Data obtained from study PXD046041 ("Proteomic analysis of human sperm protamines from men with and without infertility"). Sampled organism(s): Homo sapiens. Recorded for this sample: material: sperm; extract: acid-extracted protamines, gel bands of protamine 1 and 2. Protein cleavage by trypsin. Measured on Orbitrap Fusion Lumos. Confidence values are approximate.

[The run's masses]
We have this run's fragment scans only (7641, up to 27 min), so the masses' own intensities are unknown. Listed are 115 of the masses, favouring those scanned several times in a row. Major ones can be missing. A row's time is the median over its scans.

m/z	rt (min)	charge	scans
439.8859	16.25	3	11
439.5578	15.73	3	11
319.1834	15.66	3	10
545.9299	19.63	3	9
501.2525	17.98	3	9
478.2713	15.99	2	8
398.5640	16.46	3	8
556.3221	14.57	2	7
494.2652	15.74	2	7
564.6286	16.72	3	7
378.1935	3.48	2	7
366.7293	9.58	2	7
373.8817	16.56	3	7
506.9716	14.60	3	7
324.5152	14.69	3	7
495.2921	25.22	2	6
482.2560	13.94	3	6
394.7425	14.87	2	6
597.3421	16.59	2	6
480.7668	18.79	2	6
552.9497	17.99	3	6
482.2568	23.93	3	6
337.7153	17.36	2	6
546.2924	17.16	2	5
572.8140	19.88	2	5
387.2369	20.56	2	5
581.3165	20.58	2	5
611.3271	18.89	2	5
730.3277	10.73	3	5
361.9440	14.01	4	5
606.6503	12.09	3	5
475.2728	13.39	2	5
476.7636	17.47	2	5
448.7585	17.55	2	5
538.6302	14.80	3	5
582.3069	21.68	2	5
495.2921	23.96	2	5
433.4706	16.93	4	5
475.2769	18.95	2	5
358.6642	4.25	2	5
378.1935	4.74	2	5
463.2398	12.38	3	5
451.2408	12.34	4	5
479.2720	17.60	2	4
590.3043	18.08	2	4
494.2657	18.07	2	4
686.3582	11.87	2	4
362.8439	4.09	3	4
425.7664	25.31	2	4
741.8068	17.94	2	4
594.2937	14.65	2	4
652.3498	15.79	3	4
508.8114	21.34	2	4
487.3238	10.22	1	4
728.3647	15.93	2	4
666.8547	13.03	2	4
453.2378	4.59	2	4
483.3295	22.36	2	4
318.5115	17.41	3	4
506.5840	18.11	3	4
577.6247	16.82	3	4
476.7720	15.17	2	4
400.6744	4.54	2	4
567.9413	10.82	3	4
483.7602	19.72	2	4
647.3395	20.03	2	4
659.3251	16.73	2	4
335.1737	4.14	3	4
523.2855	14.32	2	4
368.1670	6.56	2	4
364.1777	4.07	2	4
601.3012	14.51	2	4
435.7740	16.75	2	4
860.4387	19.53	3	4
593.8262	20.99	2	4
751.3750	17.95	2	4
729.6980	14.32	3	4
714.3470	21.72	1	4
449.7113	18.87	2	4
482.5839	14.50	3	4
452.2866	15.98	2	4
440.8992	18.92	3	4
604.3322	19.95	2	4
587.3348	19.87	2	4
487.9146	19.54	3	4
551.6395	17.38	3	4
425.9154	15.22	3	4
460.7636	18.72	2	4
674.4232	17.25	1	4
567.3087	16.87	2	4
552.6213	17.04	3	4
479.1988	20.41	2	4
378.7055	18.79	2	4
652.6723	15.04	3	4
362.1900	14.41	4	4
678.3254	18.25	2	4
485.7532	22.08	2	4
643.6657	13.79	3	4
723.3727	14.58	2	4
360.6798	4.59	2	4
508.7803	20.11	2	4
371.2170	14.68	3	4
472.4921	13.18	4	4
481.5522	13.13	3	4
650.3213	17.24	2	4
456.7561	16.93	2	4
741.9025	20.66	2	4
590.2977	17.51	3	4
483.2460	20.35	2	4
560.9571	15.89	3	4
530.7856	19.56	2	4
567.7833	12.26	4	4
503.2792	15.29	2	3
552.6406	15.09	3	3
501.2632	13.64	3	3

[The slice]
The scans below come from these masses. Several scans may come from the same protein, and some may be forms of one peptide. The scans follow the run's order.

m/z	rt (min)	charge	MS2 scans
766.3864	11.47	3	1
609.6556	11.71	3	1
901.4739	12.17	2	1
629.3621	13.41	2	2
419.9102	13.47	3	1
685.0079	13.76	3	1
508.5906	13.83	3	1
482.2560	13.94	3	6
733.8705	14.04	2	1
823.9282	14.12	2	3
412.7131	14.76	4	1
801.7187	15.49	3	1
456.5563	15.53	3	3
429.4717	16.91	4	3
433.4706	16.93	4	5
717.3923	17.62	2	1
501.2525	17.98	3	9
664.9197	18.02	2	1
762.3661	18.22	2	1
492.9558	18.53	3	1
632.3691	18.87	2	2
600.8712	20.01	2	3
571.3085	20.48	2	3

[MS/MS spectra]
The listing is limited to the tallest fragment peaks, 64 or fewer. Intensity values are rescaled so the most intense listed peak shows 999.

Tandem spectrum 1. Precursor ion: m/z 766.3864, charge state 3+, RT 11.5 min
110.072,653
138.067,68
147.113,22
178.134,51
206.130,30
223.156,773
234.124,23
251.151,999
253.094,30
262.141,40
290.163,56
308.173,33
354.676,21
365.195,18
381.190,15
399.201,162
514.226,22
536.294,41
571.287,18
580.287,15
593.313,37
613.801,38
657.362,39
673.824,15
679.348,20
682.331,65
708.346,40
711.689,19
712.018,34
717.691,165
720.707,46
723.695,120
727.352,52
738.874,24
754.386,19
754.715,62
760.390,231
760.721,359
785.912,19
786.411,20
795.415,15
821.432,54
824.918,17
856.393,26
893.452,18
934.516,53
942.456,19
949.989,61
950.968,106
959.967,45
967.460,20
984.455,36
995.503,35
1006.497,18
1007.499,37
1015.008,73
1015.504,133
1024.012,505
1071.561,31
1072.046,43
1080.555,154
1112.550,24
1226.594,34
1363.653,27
Assigned peaks: 147.113 is y(1) | 262.141 is y(2) | 399.201 is y(3) | 514.226 is y(4) | 727.352 is y(6) | 856.393 is y(7) | 984.455 is y(8) | 1112.550 is y(9) | 1226.594 is y(10) | 613.801 is y(10)^2+ | 1363.653 is y(11) | 682.331 is y(11)^2+ | 738.874 is y(12)^2+ | 795.415 is y(13)^2+ | 995.503 is y(17)^2+ | 1024.012 is y(18)^2+ | 1080.555 is y(19)^2+ | 720.707 is y(19)^3+ | 251.151 is b(2) | 308.173 is b(3) | 365.195 is b(4) | 580.287 is b(6) | 708.346 is b(7) | 354.676 is b(7)^2+ | 821.432 is b(8) | 934.516 is b(9) | 536.294 is b(10)^2+ | 593.313 is b(11)^2+ | 657.362 is b(12)^2+ | 785.912 is b(14)^2+ | 949.989 is b(17)^2+ | 381.190 is y(3)-H2O | 673.824 is y(11)-NH3^2+ | 786.411 is y(13)-H2O^2+ | 1015.008 is y(18)-H2O^2+ | 1015.504 is y(18)-NH3^2+ | 1072.046 is y(19)-NH3^2+ | 290.163 is b(3)-H2O | 223.156 is a(2) | 760.390 is p-H2O^3+ | 760.721 is p-NH3^3+ | 253.094 is internal DH | 110.072 is Imm-H
Best match: HLGGSQQLLHNKQEGRDHDK [99%]

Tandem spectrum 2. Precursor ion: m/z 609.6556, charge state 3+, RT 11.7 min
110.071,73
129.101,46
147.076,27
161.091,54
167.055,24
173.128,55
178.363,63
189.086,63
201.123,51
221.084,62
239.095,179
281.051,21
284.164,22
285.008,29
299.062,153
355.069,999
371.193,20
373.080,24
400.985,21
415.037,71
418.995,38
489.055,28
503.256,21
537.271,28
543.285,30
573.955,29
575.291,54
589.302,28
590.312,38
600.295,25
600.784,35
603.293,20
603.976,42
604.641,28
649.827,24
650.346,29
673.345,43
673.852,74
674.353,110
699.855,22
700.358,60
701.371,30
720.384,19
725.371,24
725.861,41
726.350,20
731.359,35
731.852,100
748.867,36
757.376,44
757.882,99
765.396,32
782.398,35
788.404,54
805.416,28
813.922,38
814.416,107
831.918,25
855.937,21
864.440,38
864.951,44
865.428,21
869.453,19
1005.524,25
Assigned peaks: 147.076 is y(1) | 575.291 is y(5) | 1005.524 is y(8) | 503.256 is y(8)^2+ | 600.295 is y(10)^2+ | 649.827 is y(11)^2+ | 700.358 is y(12)^2+ | 757.376 is y(13)^2+ | 813.922 is y(14)^2+ | 864.440 is y(15)^2+ | 201.123 is b(2) | 748.867 is y(13)-NH3^2+ | 855.937 is y(15)-NH3^2+ | 805.416 is b(8)-NH3 | 173.128 is a(2) | 603.976 is p-NH3^3+ | 110.071 is Imm-H
Best match: VTLNTVGHHHRPPPHQ [99%]

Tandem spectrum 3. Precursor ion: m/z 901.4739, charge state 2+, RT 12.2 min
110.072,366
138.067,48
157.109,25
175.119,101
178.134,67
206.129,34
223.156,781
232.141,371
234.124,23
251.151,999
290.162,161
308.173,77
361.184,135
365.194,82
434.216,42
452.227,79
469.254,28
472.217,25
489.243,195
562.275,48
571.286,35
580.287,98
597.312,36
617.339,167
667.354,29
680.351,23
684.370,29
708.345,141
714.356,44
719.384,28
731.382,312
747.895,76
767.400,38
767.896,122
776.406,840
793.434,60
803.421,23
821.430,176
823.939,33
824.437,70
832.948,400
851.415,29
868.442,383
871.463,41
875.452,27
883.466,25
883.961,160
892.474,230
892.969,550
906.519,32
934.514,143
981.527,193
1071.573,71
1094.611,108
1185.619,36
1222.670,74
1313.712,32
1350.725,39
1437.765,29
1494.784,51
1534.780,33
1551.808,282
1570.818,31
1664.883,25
Against scan 1, the neutral mass is about 495.20 Da lighter. Recurring here: that scan's b(2), b(3), b(4), b(6), b(7), b(8) and b(9). Moved by the same mass: that scan's y(6) to 232.141 (y(2) here), y(7) to 361.184 (y(3) here), y(8) to 489.243 (y(4) here), y(9) to 617.339 (y(5) here), y(10) to 731.382 (y(6) here).
Assigned peaks: 175.119 is y(1) | 232.141 is y(2) | 361.184 is y(3) | 489.243 is y(4) | 617.339 is y(5) | 731.382 is y(6) | 868.442 is y(7) | 981.527 is y(8) | 1094.611 is y(9) | 1222.670 is y(10) | 1350.725 is y(11) | 1437.765 is y(12) | 719.384 is y(12)^2+ | 1494.784 is y(13) | 747.895 is y(13)^2+ | 1551.808 is y(14) | 776.406 is y(14)^2+ | 1664.883 is y(15) | 832.948 is y(15)^2+ | 251.151 is b(2) | 308.173 is b(3) | 365.194 is b(4) | 452.227 is b(5) | 580.287 is b(6) | 708.345 is b(7) | 821.430 is b(8) | 934.514 is b(9) | 1071.573 is b(10) | 1185.619 is b(11) | 1313.712 is b(12) | 1570.818 is b(14) | 157.109 is y(1)-H2O | 472.217 is y(4)-NH3 | 714.356 is y(6)-NH3 | 851.415 is y(7)-NH3 | 667.354 is y(11)-NH3^2+ | 1534.780 is y(14)-NH3 | 767.400 is y(14)-H2O^2+ | 767.896 is y(14)-NH3^2+ | 823.939 is y(15)-H2O^2+ | 824.437 is y(15)-NH3^2+ | 290.162 is b(3)-H2O | 434.216 is b(5)-H2O | 562.275 is b(6)-H2O | 803.421 is b(8)-H2O | 223.156 is a(2) | 680.351 is a(7) | 793.434 is a(8) | 906.519 is a(9) | 892.474 is p-H2O^2+ | 892.969 is p-NH3^2+ | 110.072 is Imm-H
Best match: HLGGSQQLLHNKQEGR [99%]

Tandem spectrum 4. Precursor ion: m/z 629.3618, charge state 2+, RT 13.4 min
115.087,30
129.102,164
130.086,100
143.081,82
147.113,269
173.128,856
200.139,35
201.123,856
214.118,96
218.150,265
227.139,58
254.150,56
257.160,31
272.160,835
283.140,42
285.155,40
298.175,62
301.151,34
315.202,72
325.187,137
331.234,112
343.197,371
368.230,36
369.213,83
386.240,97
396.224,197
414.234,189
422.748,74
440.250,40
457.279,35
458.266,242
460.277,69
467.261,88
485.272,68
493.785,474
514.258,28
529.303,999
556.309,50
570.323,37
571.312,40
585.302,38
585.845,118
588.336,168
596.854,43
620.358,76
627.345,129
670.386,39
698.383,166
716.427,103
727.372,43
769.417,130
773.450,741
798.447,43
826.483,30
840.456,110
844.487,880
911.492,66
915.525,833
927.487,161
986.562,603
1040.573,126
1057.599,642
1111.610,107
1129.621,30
Assigned peaks: 147.113 is y(1) | 218.150 is y(2) | 331.234 is y(3) | 460.277 is y(4) | 588.336 is y(5) | 716.427 is y(6) | 773.450 is y(7) | 844.487 is y(8) | 422.748 is y(8)^2+ | 915.525 is y(9) | 458.266 is y(9)^2+ | 986.562 is y(10) | 493.785 is y(10)^2+ | 1057.599 is y(11) | 529.303 is y(11)^2+ | 585.845 is y(12)^2+ | 201.123 is b(2) | 272.160 is b(3) | 343.197 is b(4) | 414.234 is b(5) | 485.272 is b(6) | 670.386 is b(8) | 798.447 is b(9) | 927.487 is b(10) | 1040.573 is b(11) | 1111.610 is b(12) | 556.309 is b(12)^2+ | 129.102 is y(1)-H2O | 130.086 is y(1)-NH3 | 200.139 is y(2)-H2O | 570.323 is y(5)-H2O | 571.312 is y(5)-NH3 | 826.483 is y(8)-H2O | 254.150 is b(3)-H2O | 325.187 is b(4)-H2O | 396.224 is b(5)-H2O | 467.261 is b(6)-H2O | 173.128 is a(2) | 315.202 is a(4) | 386.240 is a(5) | 457.279 is a(6) | 620.358 is p-H2O^2+ | 115.087 is internal AA-CO | 143.081 is internal AA | 214.118 is internal AAA | 257.160 is internal KQ | 285.155 is internal AAAA
Best match: SLAAAAGKQELAK [99%]

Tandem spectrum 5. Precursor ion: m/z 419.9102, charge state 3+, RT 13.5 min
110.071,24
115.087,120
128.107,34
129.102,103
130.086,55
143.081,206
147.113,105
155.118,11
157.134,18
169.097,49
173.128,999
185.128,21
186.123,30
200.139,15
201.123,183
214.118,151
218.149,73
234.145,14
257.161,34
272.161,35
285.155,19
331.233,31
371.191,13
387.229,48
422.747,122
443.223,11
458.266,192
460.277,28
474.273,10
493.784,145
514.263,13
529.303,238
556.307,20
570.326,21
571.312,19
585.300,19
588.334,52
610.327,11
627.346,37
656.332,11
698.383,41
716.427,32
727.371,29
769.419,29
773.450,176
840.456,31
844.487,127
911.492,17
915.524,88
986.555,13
Same neutral mass as scan 4, at another charge and at about the same time. Shared peaks include that scan's y(7), y(8), y(8)^2+, y(9), y(9)^2+, y(10), y(10)^2+ and y(11)^2+.
Assigned peaks: 147.113 is y(1) | 218.149 is y(2) | 331.233 is y(3) | 460.277 is y(4) | 588.334 is y(5) | 716.427 is y(6) | 773.450 is y(7) | 387.229 is y(7)^2+ | 844.487 is y(8) | 422.747 is y(8)^2+ | 915.524 is y(9) | 458.266 is y(9)^2+ | 986.555 is y(10) | 493.784 is y(10)^2+ | 529.303 is y(11)^2+ | 201.123 is b(2) | 272.161 is b(3) | 556.307 is b(12)^2+ | 129.102 is y(1)-H2O | 130.086 is y(1)-NH3 | 200.139 is y(2)-H2O | 570.326 is y(5)-H2O | 571.312 is y(5)-NH3 | 173.128 is a(2) | 115.087 is internal AA-CO | 143.081 is internal AA | 157.134 is internal LA-CO | 185.128 is internal LA | 186.123 is internal GK | 214.118 is internal AAA | 257.161 is internal KQ | 285.155 is internal AAAA | 371.191 is internal QEL | 443.223 is internal GKQE
Best match: SLAAAAGKQELAK [99%]

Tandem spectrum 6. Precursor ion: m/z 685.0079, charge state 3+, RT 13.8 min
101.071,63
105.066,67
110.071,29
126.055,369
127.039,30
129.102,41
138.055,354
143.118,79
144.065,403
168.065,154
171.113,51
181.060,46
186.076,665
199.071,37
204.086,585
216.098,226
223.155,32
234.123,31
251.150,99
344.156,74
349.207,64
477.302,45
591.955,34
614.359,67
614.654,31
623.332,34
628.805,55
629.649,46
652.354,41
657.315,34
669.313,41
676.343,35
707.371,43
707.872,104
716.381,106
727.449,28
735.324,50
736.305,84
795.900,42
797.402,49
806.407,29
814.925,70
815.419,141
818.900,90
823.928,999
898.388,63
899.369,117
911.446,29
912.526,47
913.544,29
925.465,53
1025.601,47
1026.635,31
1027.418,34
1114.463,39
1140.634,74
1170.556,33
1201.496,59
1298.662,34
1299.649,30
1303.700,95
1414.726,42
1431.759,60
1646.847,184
Assigned peaks: 349.207 is y(3) | 477.302 is y(4) | 614.359 is y(5) | 727.449 is y(6) | 912.526 is y(8) | 1025.601 is y(9) | 1140.634 is y(10) | 1303.700 is y(11) | 652.354 is y(11)^2+ | 1431.759 is y(12) | 716.381 is y(12)^2+ | 216.098 is b(2) | 344.156 is b(3) | 735.324 is b(6) | 1170.556 is b(10) | 129.102 is y(1)-H2O | 1414.726 is y(12)-NH3 | 707.371 is y(12)-H2O^2+ | 707.872 is y(12)-NH3^2+ | 199.071 is b(2)-NH3 | 138.055 is HexNAc fragment oxonium | 144.065 is HexNAc fragment oxonium | 168.065 is HexNAc-2H2O oxonium | 186.076 is HexNAc-H2O oxonium | 204.086 is HexNAc oxonium | 823.928 is Y0^2+ | 925.465 is Y1^2+ | 1646.847 is Y0 | 223.155 is internal LH-CO | 251.150 is internal LH | 101.071 is Imm-Q | 110.071 is Imm-H
Best match: SQQYDLNALHKTTK with O-linked sugar of composition HexNAc2 (+406.159 Da); the site is not settled [90%]

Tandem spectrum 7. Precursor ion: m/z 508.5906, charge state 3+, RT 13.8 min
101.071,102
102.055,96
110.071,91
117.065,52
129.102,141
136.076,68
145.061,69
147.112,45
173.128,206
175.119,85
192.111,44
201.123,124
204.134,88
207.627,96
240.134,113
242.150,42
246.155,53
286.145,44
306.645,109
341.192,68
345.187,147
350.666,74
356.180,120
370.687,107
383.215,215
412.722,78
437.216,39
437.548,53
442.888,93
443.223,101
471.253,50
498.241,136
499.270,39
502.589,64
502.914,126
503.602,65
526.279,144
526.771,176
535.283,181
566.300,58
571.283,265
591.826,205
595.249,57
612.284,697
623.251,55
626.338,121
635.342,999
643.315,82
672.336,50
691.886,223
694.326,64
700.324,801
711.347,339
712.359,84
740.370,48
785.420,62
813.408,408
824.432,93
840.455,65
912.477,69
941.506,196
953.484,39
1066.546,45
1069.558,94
Assigned peaks: 175.119 is y(1) | 246.155 is y(2) | 383.215 is y(3) | 192.111 is y(3)^2+ | 498.241 is y(4) | 612.284 is y(5) | 306.645 is y(5)^2+ | 711.347 is y(6) | 356.180 is y(6)^2+ | 824.432 is y(7) | 412.722 is y(7)^2+ | 953.484 is y(8) | 345.187 is b(3) | 571.283 is b(5) | 286.145 is b(5)^2+ | 700.324 is b(6) | 350.666 is b(6)^2+ | 813.408 is b(7) | 912.477 is b(8) | 694.326 is y(6)-NH3 | 502.589 is p-H2O^3+ | 502.914 is p-NH3^3+ | 102.055 is Imm-E | 110.071 is Imm-H
Best match: RTSPEELVNDHAR [99%]

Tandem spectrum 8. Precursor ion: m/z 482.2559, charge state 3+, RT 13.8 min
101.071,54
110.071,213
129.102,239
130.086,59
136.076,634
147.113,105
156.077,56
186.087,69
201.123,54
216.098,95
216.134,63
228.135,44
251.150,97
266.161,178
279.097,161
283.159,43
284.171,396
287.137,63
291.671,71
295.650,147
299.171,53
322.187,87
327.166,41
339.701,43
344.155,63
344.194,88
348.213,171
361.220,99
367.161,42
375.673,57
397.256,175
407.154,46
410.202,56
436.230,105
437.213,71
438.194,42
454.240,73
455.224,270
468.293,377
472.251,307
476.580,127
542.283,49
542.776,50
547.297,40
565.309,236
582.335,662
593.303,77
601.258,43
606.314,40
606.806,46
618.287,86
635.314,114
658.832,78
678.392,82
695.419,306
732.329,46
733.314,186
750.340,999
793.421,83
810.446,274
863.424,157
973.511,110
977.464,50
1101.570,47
Assigned peaks: 147.113 is y(1) | 284.171 is y(2) | 397.256 is y(3) | 468.293 is y(4) | 582.335 is y(5) | 291.671 is y(5)^2+ | 695.419 is y(6) | 348.213 is y(6)^2+ | 810.446 is y(7) | 973.511 is y(8) | 1101.570 is y(9) | 658.832 is y(11)^2+ | 216.134 is b(2) | 344.194 is b(3) | 472.251 is b(4) | 635.314 is b(5) | 750.340 is b(6) | 375.673 is b(6)^2+ | 863.424 is b(7) | 977.464 is b(8) | 129.102 is y(1)-H2O | 130.086 is y(1)-NH3 | 266.161 is y(2)-H2O | 565.309 is y(5)-NH3 | 283.159 is y(5)-NH3^2+ | 678.392 is y(6)-NH3 | 339.701 is y(6)-NH3^2+ | 793.421 is y(7)-NH3 | 542.283 is y(9)-H2O^2+ | 542.776 is y(9)-NH3^2+ | 606.314 is y(10)-H2O^2+ | 606.806 is y(10)-NH3^2+ | 327.166 is b(3)-NH3 | 454.240 is b(4)-H2O | 455.224 is b(4)-NH3 | 618.287 is b(5)-NH3 | 732.329 is b(6)-H2O | 733.314 is b(6)-NH3 | 367.161 is b(6)-NH3^2+ | 476.580 is p-NH3^3+ | 186.087 is internal NA | 216.098 is internal SQ | 228.135 is internal LN | 251.150 is internal LH | 279.097 is internal YD | 299.171 is internal LNA | 322.187 is internal ALH | 344.155 is internal SQQ | 407.154 is internal QYD | 436.230 is internal NALH | 101.071 is Imm-Q | 110.071 is Imm-H | 136.076 is Imm-Y
Best match: KSQQYDLNALHK [99%]

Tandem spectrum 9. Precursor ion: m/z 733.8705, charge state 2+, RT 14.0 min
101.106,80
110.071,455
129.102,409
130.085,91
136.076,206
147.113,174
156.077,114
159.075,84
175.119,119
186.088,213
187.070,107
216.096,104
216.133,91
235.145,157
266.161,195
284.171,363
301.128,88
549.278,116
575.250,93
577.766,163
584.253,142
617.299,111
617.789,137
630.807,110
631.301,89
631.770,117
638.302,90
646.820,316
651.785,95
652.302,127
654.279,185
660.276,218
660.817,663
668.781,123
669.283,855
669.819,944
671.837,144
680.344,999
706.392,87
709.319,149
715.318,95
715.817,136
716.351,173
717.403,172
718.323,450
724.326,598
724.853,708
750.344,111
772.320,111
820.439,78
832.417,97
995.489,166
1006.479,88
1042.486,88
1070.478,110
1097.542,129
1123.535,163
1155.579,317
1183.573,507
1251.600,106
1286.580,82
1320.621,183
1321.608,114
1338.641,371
Compared with scan 8, the neutral mass is about 21.98 Da heavier. Recurring here: that scan's b(2), y(1) and y(2). Moved by the same mass, divided by the ion's charge: scan 8's b(6) to 772.320, y(7) to 832.417, y(8) to 995.489, y(9) to 1123.535, y(11)^2+ to 669.819.
Assigned peaks: 147.113 is y(1) | 284.171 is y(2) | 832.417 is y(7) | 995.489 is y(8) | 1123.535 is y(9) | 1251.600 is y(10) | 1338.641 is y(11) | 669.819 is y(11)^2+ | 216.133 is b(2) | 772.320 is b(6) | 1070.478 is b(9) | 1183.573 is b(10) | 1320.621 is b(11) | 660.817 is b(11)^2+ | 129.102 is y(1)-H2O | 130.085 is y(1)-NH3 | 266.161 is y(2)-H2O | 617.789 is y(10)-NH3^2+ | 1321.608 is y(11)-NH3 | 617.299 is b(5)-H2O | 652.302 is b(11)-NH3^2+ | 101.106 is a(1) | 1042.486 is a(9) | 1155.579 is a(10) | 724.853 is p-H2O^2+ | 186.088 is internal NA | 216.096 is internal SQ | 110.071 is Imm-H | 136.076 is Imm-Y
Best match: KSQQYDLNALHK, carrying a sodium ion in place of a proton (+21.982 Da) at an undetermined site [90%]

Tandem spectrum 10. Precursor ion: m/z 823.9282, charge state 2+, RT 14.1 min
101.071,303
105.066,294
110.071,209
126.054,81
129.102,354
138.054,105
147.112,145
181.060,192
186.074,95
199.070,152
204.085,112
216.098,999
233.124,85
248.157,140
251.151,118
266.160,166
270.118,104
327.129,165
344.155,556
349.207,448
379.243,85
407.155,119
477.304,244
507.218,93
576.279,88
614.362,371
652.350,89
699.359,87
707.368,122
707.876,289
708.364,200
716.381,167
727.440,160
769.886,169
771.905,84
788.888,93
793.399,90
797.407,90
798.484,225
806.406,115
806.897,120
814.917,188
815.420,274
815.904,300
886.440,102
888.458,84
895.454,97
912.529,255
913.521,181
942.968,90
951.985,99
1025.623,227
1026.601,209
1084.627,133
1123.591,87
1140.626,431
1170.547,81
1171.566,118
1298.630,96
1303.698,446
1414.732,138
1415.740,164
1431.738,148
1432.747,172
Assigned peaks: 147.112 is y(1) | 248.157 is y(2) | 349.207 is y(3) | 477.304 is y(4) | 614.362 is y(5) | 727.440 is y(6) | 798.484 is y(7) | 912.529 is y(8) | 1025.623 is y(9) | 1140.626 is y(10) | 1303.698 is y(11) | 652.350 is y(11)^2+ | 1431.738 is y(12) | 716.381 is y(12)^2+ | 216.098 is b(2) | 344.155 is b(3) | 507.218 is b(4) | 1170.547 is b(10) | 1298.630 is b(11) | 129.102 is y(1)-H2O | 1123.591 is y(10)-NH3 | 1414.732 is y(12)-NH3 | 707.368 is y(12)-H2O^2+ | 707.876 is y(12)-NH3^2+ | 771.905 is y(13)-NH3^2+ | 199.070 is b(2)-NH3 | 327.129 is b(3)-NH3 | 814.917 is p-H2O^2+ | 815.420 is p-NH3^2+ | 251.151 is internal LH | 266.160 is internal HK | 379.243 is internal LHK | 407.155 is internal QYD | 101.071 is Imm-Q | 110.071 is Imm-H | 1415.740 is y(12)-NH3 isotope | 1432.747 is y(12) isotope
Best match: SQQYDLNALHKTTK [99%]

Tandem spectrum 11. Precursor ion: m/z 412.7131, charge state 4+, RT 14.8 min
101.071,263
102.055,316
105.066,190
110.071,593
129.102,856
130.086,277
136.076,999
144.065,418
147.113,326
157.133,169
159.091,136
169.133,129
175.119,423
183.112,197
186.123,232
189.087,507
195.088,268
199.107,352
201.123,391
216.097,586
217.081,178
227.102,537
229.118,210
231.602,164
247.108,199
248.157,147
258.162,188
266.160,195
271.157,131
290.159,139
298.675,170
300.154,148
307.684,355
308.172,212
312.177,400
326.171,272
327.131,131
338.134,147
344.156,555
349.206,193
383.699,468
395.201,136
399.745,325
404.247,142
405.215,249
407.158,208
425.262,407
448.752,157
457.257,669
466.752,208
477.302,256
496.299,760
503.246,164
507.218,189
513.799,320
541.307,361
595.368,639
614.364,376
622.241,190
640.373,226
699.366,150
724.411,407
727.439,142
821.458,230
Compared with scan 10, the neutral mass is about 0.98 Da heavier. The peaks in common include that scan's b(3), b(4), y(1), y(2), y(3), y(4), y(5) and y(6).
Assigned peaks: 147.113 is y(1) | 248.157 is y(2) | 349.206 is y(3) | 477.302 is y(4) | 614.364 is y(5) | 307.684 is y(5)^2+ | 727.439 is y(6) | 399.745 is y(7)^2+ | 457.257 is y(8)^2+ | 513.799 is y(9)^2+ | 216.097 is b(2) | 344.156 is b(3) | 507.218 is b(4) | 622.241 is b(5) | 129.102 is y(1)-H2O | 130.086 is y(1)-NH3 | 298.675 is y(5)-H2O^2+ | 327.131 is b(3)-NH3 | 300.154 is internal LN[Deamidated]A | 407.158 is internal QYD | 101.071 is Imm-Q | 110.071 is Imm-H | 136.076 is Imm-Y
Best match: SQQYDLN[Deamidated]ALHKTTK [98%]

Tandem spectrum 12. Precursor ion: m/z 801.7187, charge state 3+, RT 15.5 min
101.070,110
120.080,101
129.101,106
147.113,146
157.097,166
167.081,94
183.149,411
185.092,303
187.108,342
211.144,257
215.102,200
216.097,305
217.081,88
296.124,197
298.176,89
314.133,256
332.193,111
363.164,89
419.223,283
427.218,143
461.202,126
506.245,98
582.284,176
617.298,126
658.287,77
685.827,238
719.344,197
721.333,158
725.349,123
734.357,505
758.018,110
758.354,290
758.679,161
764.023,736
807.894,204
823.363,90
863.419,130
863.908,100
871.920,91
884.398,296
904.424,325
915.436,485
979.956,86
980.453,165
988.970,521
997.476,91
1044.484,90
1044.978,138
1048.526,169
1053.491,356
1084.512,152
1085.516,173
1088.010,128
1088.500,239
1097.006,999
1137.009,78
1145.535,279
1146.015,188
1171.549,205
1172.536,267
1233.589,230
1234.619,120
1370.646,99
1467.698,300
Assigned peaks: none made
Best match: unidentified

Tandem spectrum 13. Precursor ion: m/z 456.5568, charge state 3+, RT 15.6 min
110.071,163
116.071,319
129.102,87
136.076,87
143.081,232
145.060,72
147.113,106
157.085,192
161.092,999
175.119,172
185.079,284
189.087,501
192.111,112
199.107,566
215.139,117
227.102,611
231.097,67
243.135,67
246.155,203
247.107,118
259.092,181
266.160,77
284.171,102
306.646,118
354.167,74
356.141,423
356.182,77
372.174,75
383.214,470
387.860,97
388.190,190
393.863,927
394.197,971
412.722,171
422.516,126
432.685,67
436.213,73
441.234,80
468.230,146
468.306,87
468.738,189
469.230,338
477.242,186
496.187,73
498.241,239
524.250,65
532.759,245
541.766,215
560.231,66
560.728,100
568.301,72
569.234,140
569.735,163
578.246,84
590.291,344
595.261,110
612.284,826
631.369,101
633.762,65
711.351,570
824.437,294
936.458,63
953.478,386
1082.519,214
Against scan 7, the neutral mass is about 156.10 Da lighter. Shared peaks include scan 7's y(4), y(5), y(5)^2+, y(6), y(6)^2+, y(7), y(7)^2+ and y(8). Shifted by that mass: that scan's b(3) to 189.087 (b(2) here).
Assigned peaks: 175.119 is y(1) | 246.155 is y(2) | 383.214 is y(3) | 192.111 is y(3)^2+ | 498.241 is y(4) | 612.284 is y(5) | 306.646 is y(5)^2+ | 711.351 is y(6) | 356.182 is y(6)^2+ | 824.437 is y(7) | 412.722 is y(7)^2+ | 953.478 is y(8) | 477.242 is y(8)^2+ | 1082.519 is y(9) | 541.766 is y(9)^2+ | 590.291 is y(10)^2+ | 393.863 is y(10)^3+ | 189.087 is b(2) | 595.261 is y(5)-NH3 | 936.458 is y(8)-NH3 | 532.759 is y(9)-H2O^2+ | 161.092 is a(2) | 199.107 is internal PE-CO | 215.139 is internal EL-CO | 227.102 is internal PE | 231.097 is internal EE-CO | 243.135 is internal EL | 259.092 is internal EE | 354.167 is internal EEL-H2O | 372.174 is internal EEL | 469.230 is internal PEEL | 568.301 is internal PEELV | 110.071 is Imm-H | 394.197 is y(10)^3+ isotope
Best match: TSPEELVNDHAR [99%]

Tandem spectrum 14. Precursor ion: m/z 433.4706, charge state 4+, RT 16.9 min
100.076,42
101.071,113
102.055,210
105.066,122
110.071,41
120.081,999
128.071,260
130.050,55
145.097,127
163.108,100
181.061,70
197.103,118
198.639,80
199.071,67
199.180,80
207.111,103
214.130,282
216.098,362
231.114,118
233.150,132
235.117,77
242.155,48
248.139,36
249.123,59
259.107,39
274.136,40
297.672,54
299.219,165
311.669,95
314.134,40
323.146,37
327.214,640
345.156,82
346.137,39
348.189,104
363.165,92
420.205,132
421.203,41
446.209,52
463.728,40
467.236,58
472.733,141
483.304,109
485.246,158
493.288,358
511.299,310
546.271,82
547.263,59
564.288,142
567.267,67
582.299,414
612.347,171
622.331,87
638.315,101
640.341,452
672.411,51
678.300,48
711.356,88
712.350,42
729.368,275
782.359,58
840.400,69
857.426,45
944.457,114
Assigned peaks: none made
Best match: not identified

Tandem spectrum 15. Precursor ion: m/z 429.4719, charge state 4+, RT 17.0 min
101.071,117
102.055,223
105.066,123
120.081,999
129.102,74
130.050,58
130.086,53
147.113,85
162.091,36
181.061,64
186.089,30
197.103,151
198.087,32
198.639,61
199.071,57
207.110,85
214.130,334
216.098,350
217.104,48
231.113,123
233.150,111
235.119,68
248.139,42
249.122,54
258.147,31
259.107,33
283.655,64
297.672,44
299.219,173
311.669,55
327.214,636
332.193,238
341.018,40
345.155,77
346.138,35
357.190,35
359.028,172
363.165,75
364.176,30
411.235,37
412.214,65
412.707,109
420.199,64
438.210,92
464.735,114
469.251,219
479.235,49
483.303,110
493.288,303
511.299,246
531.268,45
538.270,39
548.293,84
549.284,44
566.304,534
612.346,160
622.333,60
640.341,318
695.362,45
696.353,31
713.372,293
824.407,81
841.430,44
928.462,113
Assigned peaks: 147.113 is y(1) | 332.193 is y(3) | 469.251 is y(4) | 566.304 is y(5) | 283.655 is y(5)^2+ | 713.372 is y(6) | 357.190 is y(6)^2+ | 841.430 is y(7) | 928.462 is y(8) | 464.735 is y(8)^2+ | 538.270 is y(9)^2+ | 214.130 is b(2) | 327.214 is b(3) | 511.299 is b(5) | 640.341 is b(6) | 129.102 is y(1)-H2O | 130.086 is y(1)-NH3 | 258.147 is y(2)-NH3 | 696.353 is y(6)-NH3 | 824.407 is y(7)-NH3 | 412.707 is y(7)-NH3^2+ | 197.103 is b(2)-NH3 | 493.288 is b(5)-H2O | 622.333 is b(6)-H2O | 311.669 is b(6)-H2O^2+ | 299.219 is a(3) | 483.303 is a(5) | 612.346 is a(6) | 186.089 is internal GQ | 198.087 is internal SQ-H2O | 216.098 is internal SQ | 235.119 is internal PH | 345.155 is internal FSQ-H2O | 363.165 is internal FSQ | 420.199 is internal PHGQ | 101.071 is Imm-Q | 102.055 is Imm-E | 120.081 is Imm-F
Best match: GRLPSEFSQFPHGQK [99%]

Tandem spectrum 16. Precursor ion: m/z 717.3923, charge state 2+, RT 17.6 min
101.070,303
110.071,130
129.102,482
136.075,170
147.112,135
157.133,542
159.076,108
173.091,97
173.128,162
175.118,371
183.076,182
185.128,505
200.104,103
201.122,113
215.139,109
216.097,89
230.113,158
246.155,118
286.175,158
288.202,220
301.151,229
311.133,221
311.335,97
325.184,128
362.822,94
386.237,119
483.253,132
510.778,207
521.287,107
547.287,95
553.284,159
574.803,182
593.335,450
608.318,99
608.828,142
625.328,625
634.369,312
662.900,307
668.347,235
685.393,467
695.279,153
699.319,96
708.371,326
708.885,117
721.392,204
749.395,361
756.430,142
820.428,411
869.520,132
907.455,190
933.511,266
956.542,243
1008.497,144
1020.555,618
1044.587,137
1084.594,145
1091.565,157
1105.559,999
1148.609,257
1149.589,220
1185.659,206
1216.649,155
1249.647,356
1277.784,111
Assigned peaks: 175.118 is y(1) | 521.287 is y(4) | 634.369 is y(5) | 749.395 is y(6) | 820.428 is y(7) | 933.511 is y(8) | 1020.555 is y(9) | 510.778 is y(9)^2+ | 1148.609 is y(11) | 574.803 is y(11)^2+ | 1249.647 is y(12) | 625.328 is y(12)^2+ | 185.128 is b(2) | 286.175 is b(3) | 685.393 is b(8) | 756.430 is y(7)-CH4SO | 869.520 is y(8)-CH4SO | 1185.659 is y(12)-CH4SO | 593.335 is y(12)-CH4SO^2+ | 325.184 is b(4)-H2O | 483.253 is b(6)-H2O | 157.133 is a(2) | 708.885 is p-NH3^2+ | 159.076 is internal TG | 173.128 is internal SL-CO | 201.122 is internal SL | 215.139 is internal IT | 216.097 is internal GAS | 230.113 is internal TGA
Best match: AITGASLADIM[Oxidation]AKR [99%]

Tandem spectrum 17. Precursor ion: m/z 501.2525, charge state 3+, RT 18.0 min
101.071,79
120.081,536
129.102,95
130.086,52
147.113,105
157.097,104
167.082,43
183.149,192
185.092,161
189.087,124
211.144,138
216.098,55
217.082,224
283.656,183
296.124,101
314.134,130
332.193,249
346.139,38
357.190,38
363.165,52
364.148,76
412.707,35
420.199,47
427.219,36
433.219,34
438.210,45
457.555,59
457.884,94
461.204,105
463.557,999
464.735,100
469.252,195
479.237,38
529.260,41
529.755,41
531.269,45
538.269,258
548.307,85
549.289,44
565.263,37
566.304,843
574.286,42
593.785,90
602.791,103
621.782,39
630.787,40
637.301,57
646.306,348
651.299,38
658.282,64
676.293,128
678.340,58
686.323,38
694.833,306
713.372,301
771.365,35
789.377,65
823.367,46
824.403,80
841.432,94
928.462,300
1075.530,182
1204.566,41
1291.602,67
Compared with scan 15, this peptide measures about 213.12 Da lighter. The peaks in common include that scan's y(5), y(5)^2+, y(6), y(6)^2+, y(7), y(8), y(8)^2+ and y(9)^2+. Shifted by that mass: that scan's b(6) to 427.219 (b(4) here).
Assigned peaks: 147.113 is y(1) | 332.193 is y(3) | 469.252 is y(4) | 566.304 is y(5) | 283.656 is y(5)^2+ | 713.372 is y(6) | 357.190 is y(6)^2+ | 841.432 is y(7) | 928.462 is y(8) | 464.735 is y(8)^2+ | 1075.530 is y(9) | 538.269 is y(9)^2+ | 1204.566 is y(10) | 602.791 is y(10)^2+ | 1291.602 is y(11) | 646.306 is y(11)^2+ | 694.833 is y(12)^2+ | 463.557 is y(12)^3+ | 211.144 is b(2) | 427.219 is b(4) | 574.286 is b(5) | 789.377 is b(7) | 129.102 is y(1)-H2O | 130.086 is y(1)-NH3 | 824.403 is y(7)-NH3 | 412.707 is y(7)-NH3^2+ | 529.260 is y(9)-H2O^2+ | 529.755 is y(9)-NH3^2+ | 593.785 is y(10)-H2O^2+ | 637.301 is y(11)-H2O^2+ | 686.323 is y(12)-NH3^2+ | 771.365 is b(7)-H2O | 183.149 is a(2) | 157.097 is internal PS-CO | 167.082 is internal PS-H2O | 185.092 is internal PS | 189.087 is internal SE-CO | 216.098 is internal SQ | 217.082 is internal SE | 296.124 is internal PSE-H2O | 314.134 is internal PSE | 346.139 is internal SEF-H2O | 363.165 is internal FSQ | 364.148 is internal SEF | 420.199 is internal PHGQ | 461.204 is internal PSEF | 676.293 is internal PSEFSQ | 101.071 is Imm-Q | 120.081 is Imm-F
Best match: LPSEFSQFPHGQK [99%]

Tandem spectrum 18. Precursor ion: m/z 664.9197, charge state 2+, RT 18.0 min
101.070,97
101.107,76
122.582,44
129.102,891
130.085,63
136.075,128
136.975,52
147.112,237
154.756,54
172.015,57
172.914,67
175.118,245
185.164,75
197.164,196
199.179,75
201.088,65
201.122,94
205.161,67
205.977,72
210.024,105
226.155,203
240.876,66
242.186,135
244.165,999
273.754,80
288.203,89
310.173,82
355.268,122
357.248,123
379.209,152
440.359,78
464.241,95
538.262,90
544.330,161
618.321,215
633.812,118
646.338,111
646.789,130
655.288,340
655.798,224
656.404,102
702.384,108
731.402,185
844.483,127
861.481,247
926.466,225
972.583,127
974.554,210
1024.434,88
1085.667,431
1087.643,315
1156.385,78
Assigned peaks: 147.112 is y(1) | 244.165 is y(2) | 357.248 is y(3) | 310.173 is y(5)^2+ | 861.481 is y(7) | 974.554 is y(8) | 1087.643 is y(9) | 544.330 is y(9)^2+ | 242.186 is b(2) | 355.268 is b(3) | 972.583 is b(8) | 1085.667 is b(9) | 129.102 is y(1)-H2O | 130.085 is y(1)-NH3 | 226.155 is y(2)-H2O | 101.107 is a(1) | 656.404 is p-NH3^2+
Best match: KIIIKNFDIPK [99%]

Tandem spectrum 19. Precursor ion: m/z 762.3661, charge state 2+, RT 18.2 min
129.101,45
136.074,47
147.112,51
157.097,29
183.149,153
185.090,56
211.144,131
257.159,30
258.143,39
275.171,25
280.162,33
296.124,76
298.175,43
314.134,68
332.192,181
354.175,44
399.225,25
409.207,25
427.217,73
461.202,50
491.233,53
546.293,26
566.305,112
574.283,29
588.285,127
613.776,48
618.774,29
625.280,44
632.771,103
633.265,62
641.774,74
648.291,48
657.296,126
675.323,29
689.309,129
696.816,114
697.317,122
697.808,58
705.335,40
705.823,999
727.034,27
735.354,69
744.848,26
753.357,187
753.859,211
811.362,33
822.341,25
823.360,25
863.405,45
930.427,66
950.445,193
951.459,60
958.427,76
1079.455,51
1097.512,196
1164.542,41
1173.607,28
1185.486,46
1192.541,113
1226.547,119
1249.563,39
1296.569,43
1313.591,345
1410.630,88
Assigned peaks: none made
Best match: no peptide assigned

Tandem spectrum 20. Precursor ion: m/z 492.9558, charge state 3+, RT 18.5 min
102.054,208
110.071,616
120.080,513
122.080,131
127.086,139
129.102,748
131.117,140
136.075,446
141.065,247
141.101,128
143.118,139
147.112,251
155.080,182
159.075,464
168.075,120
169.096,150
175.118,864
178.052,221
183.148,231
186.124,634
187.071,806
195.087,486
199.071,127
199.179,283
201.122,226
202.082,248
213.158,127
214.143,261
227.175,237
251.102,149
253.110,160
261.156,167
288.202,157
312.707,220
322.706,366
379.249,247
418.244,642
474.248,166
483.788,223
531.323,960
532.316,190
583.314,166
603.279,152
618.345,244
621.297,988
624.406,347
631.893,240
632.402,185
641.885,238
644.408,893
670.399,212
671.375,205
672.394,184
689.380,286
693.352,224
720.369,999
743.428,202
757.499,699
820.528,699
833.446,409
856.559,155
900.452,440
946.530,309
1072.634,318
Assigned peaks: 175.118 is y(1) | 418.244 is y(3) | 531.323 is y(4) | 644.408 is y(5) | 322.706 is y(5)^2+ | 757.499 is y(6) | 379.249 is y(6)^2+ | 856.559 is y(7) | 1072.634 is y(9) | 641.885 is y(11)^2+ | 670.399 is y(12)^2+ | 195.087 is b(2) | 621.297 is b(6) | 720.369 is b(7) | 833.446 is b(8) | 946.530 is b(9) | 474.248 is b(5)-H2O | 603.279 is b(6)-H2O | 127.086 is internal GP-CO | 155.080 is internal GP | 199.179 is internal LL-CO | 201.122 is internal IS | 213.158 is internal VL | 227.175 is internal LL | 102.054 is Imm-E | 110.071 is Imm-H
Best match: HGPISEVLLIKDR [99%]

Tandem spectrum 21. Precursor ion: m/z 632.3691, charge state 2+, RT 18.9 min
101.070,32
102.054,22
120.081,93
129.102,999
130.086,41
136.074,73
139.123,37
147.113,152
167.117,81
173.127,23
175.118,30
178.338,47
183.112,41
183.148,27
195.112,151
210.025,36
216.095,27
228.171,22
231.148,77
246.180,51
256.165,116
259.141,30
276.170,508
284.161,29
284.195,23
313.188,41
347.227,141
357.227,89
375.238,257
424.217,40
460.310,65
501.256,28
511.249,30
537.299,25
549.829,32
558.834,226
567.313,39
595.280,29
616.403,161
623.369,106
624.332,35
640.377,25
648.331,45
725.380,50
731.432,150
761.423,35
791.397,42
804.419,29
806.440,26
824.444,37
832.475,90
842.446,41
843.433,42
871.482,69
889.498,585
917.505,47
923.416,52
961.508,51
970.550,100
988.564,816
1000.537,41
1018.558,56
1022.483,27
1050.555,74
Assigned peaks: 147.113 is y(1) | 246.180 is y(2) | 347.227 is y(3) | 460.310 is y(4) | 616.403 is y(6) | 731.432 is y(7) | 832.475 is y(8) | 889.498 is y(9) | 988.564 is y(10) | 558.834 is y(11)^2+ | 276.170 is b(2) | 375.238 is b(3) | 648.331 is b(6) | 804.419 is b(8) | 917.505 is b(9) | 1018.558 is b(10) | 129.102 is y(1)-H2O | 130.086 is y(1)-NH3 | 228.171 is y(2)-H2O | 871.482 is y(9)-H2O | 970.550 is y(10)-H2O | 549.829 is y(11)-H2O^2+ | 259.141 is b(2)-NH3 | 357.227 is b(3)-H2O | 1000.537 is b(10)-H2O | 623.369 is p-H2O^2+ | 120.081 is Imm-F
Best match: FKVGTDGVITVK [99%]

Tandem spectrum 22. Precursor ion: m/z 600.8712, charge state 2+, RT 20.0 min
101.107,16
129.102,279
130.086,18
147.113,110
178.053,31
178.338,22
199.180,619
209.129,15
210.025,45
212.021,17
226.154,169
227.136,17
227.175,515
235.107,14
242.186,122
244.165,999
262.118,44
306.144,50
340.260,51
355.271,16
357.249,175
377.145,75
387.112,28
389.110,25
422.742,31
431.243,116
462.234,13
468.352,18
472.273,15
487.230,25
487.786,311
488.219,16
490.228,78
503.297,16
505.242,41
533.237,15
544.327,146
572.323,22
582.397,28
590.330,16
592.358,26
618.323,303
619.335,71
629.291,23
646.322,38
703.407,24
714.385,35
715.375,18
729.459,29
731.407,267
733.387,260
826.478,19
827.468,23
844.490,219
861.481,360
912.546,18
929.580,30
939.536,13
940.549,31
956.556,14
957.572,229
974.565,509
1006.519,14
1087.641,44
Relative to scan 18, the neutral mass is about 128.10 Da lighter. The peaks in common include that scan's y(1), y(2), y(3), y(7), y(8), y(9) and y(9)^2+. Shifted by that mass: scan 18's b(3) to 227.175 (b(2) here), b(8) to 844.490 (b(7) here), b(9) to 957.572 (b(8) here).
Assigned peaks: 147.113 is y(1) | 244.165 is y(2) | 357.249 is y(3) | 472.273 is y(4) | 733.387 is y(6) | 861.481 is y(7) | 431.243 is y(7)^2+ | 974.565 is y(8) | 487.786 is y(8)^2+ | 1087.641 is y(9) | 544.327 is y(9)^2+ | 227.175 is b(2) | 340.260 is b(3) | 468.352 is b(4) | 582.397 is b(5) | 729.459 is b(6) | 844.490 is b(7) | 957.572 is b(8) | 129.102 is y(1)-H2O | 130.086 is y(1)-NH3 | 226.154 is y(2)-H2O | 227.136 is y(2)-NH3 | 715.375 is y(6)-H2O | 956.556 is y(8)-H2O | 826.478 is b(7)-H2O | 827.468 is b(7)-NH3 | 940.549 is b(8)-NH3 | 199.180 is a(2) | 929.580 is a(8) | 592.358 is p-NH3^2+ | 242.186 is internal IK | 262.118 is internal NF | 355.271 is internal IIK | 377.145 is internal NFD | 490.228 is internal NFDI | 503.297 is internal IKNF | 505.242 is internal KNFD | 101.107 is Imm-K
Best match: IIIKNFDIPK [99%]

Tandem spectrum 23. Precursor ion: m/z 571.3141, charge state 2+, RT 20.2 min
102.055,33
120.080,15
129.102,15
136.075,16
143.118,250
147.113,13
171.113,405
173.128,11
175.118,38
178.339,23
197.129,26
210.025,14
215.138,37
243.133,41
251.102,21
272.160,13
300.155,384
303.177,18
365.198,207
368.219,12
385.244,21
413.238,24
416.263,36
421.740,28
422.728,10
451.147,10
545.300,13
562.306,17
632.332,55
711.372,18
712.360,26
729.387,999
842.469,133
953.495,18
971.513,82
Assigned peaks: 175.118 is y(1) | 303.177 is y(2) | 416.263 is y(3) | 545.300 is y(4) | 632.332 is y(5) | 729.387 is y(6) | 365.198 is y(6)^2+ | 842.469 is y(7) | 421.740 is y(7)^2+ | 971.513 is y(8) | 171.113 is b(2) | 300.155 is b(3) | 413.238 is b(4) | 711.372 is y(6)-H2O | 712.360 is y(6)-NH3 | 953.495 is y(8)-H2O | 143.118 is a(2) | 272.160 is a(3) | 385.244 is a(4) | 562.306 is p-H2O^2+ | 215.138 is internal LE-CO | 243.133 is internal LE | 102.055 is Imm-E
Best match: GLELPSEIQR [99%]

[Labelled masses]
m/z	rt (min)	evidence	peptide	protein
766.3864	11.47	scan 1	HLGGSQQLLHNKQEGRDHDK	SEMG1
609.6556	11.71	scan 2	VTLNTVGHHHRPPPHQ	CDH1
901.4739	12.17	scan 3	HLGGSQQLLHNKQEGR	SEMG1
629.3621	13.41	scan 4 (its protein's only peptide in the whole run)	SLAAAAGKQELAK	SST (rests on one peptide)
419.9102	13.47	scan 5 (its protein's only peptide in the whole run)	SLAAAAGKQELAK	SST (rests on one peptide)
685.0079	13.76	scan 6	SQQYDLNALHKTTK with O-linked sugar of composition HexNAc2 (+406.159 Da) (unlocalised)	SEMG1
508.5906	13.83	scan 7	RTSPEELVNDHAR	SPANXC (or a close relative)
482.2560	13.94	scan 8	KSQQYDLNALHK	SEMG1 (or a close relative)
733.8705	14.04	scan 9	KSQQYDLNALHK, carrying a sodium ion in place of a proton (+21.982 Da) at an undetermined site	SEMG1 (or a close relative)
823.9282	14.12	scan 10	SQQYDLNALHKTTK	SEMG1
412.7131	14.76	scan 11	SQQYDLN[Deamidated]ALHKTTK	SEMG1
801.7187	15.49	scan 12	unknown	-
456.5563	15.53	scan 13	TSPEELVNDHAR	SPANXC (or a close relative)
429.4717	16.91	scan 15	GRLPSEFSQFPHGQK	SEMG1
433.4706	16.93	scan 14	unknown	-
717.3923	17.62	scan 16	AITGASLADIM[Oxidation]AKR	RPL24
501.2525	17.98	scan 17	LPSEFSQFPHGQK	SEMG1
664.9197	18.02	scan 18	KIIIKNFDIPK	PIP
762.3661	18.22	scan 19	unknown	-
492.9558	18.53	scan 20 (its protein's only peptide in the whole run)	HGPISEVLLIKDR	RBMY1B (or a close relative) (rests on one peptide)
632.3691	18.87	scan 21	FKVGTDGVITVK	CDH1
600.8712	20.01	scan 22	IIIKNFDIPK	PIP
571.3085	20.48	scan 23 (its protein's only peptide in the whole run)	GLELPSEIQR	FAM3B (rests on one peptide)

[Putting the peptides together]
- Scans 1, 3, 6, 8, 9, 10, 11, 15 and 17: 6 peptides of Semenogelin-1 (SEMG1, P04279). These scans cover residues 30-44, 81-95 and 99-118 of its 462 residues. 1 of the peptides could also come from a close relative.
- Scans 2 and 21: 2 peptides of Cadherin-1 (CDH1, P12830). These scans cover residues 75-86 and 114-129 of its 882 residues.
- Scans 7 and 13: 2 peptides of Sperm protein associated with the nucleus on the X chromosome C (SPANXC, Q9NY87). These scans cover residues 61-73 of its 97 residues. Each could also come from a close relative.
- Scans 18 and 22: 2 peptides of Prolactin-inducible protein (PIP, P12273). These scans cover residues 34-44 of its 146 residues.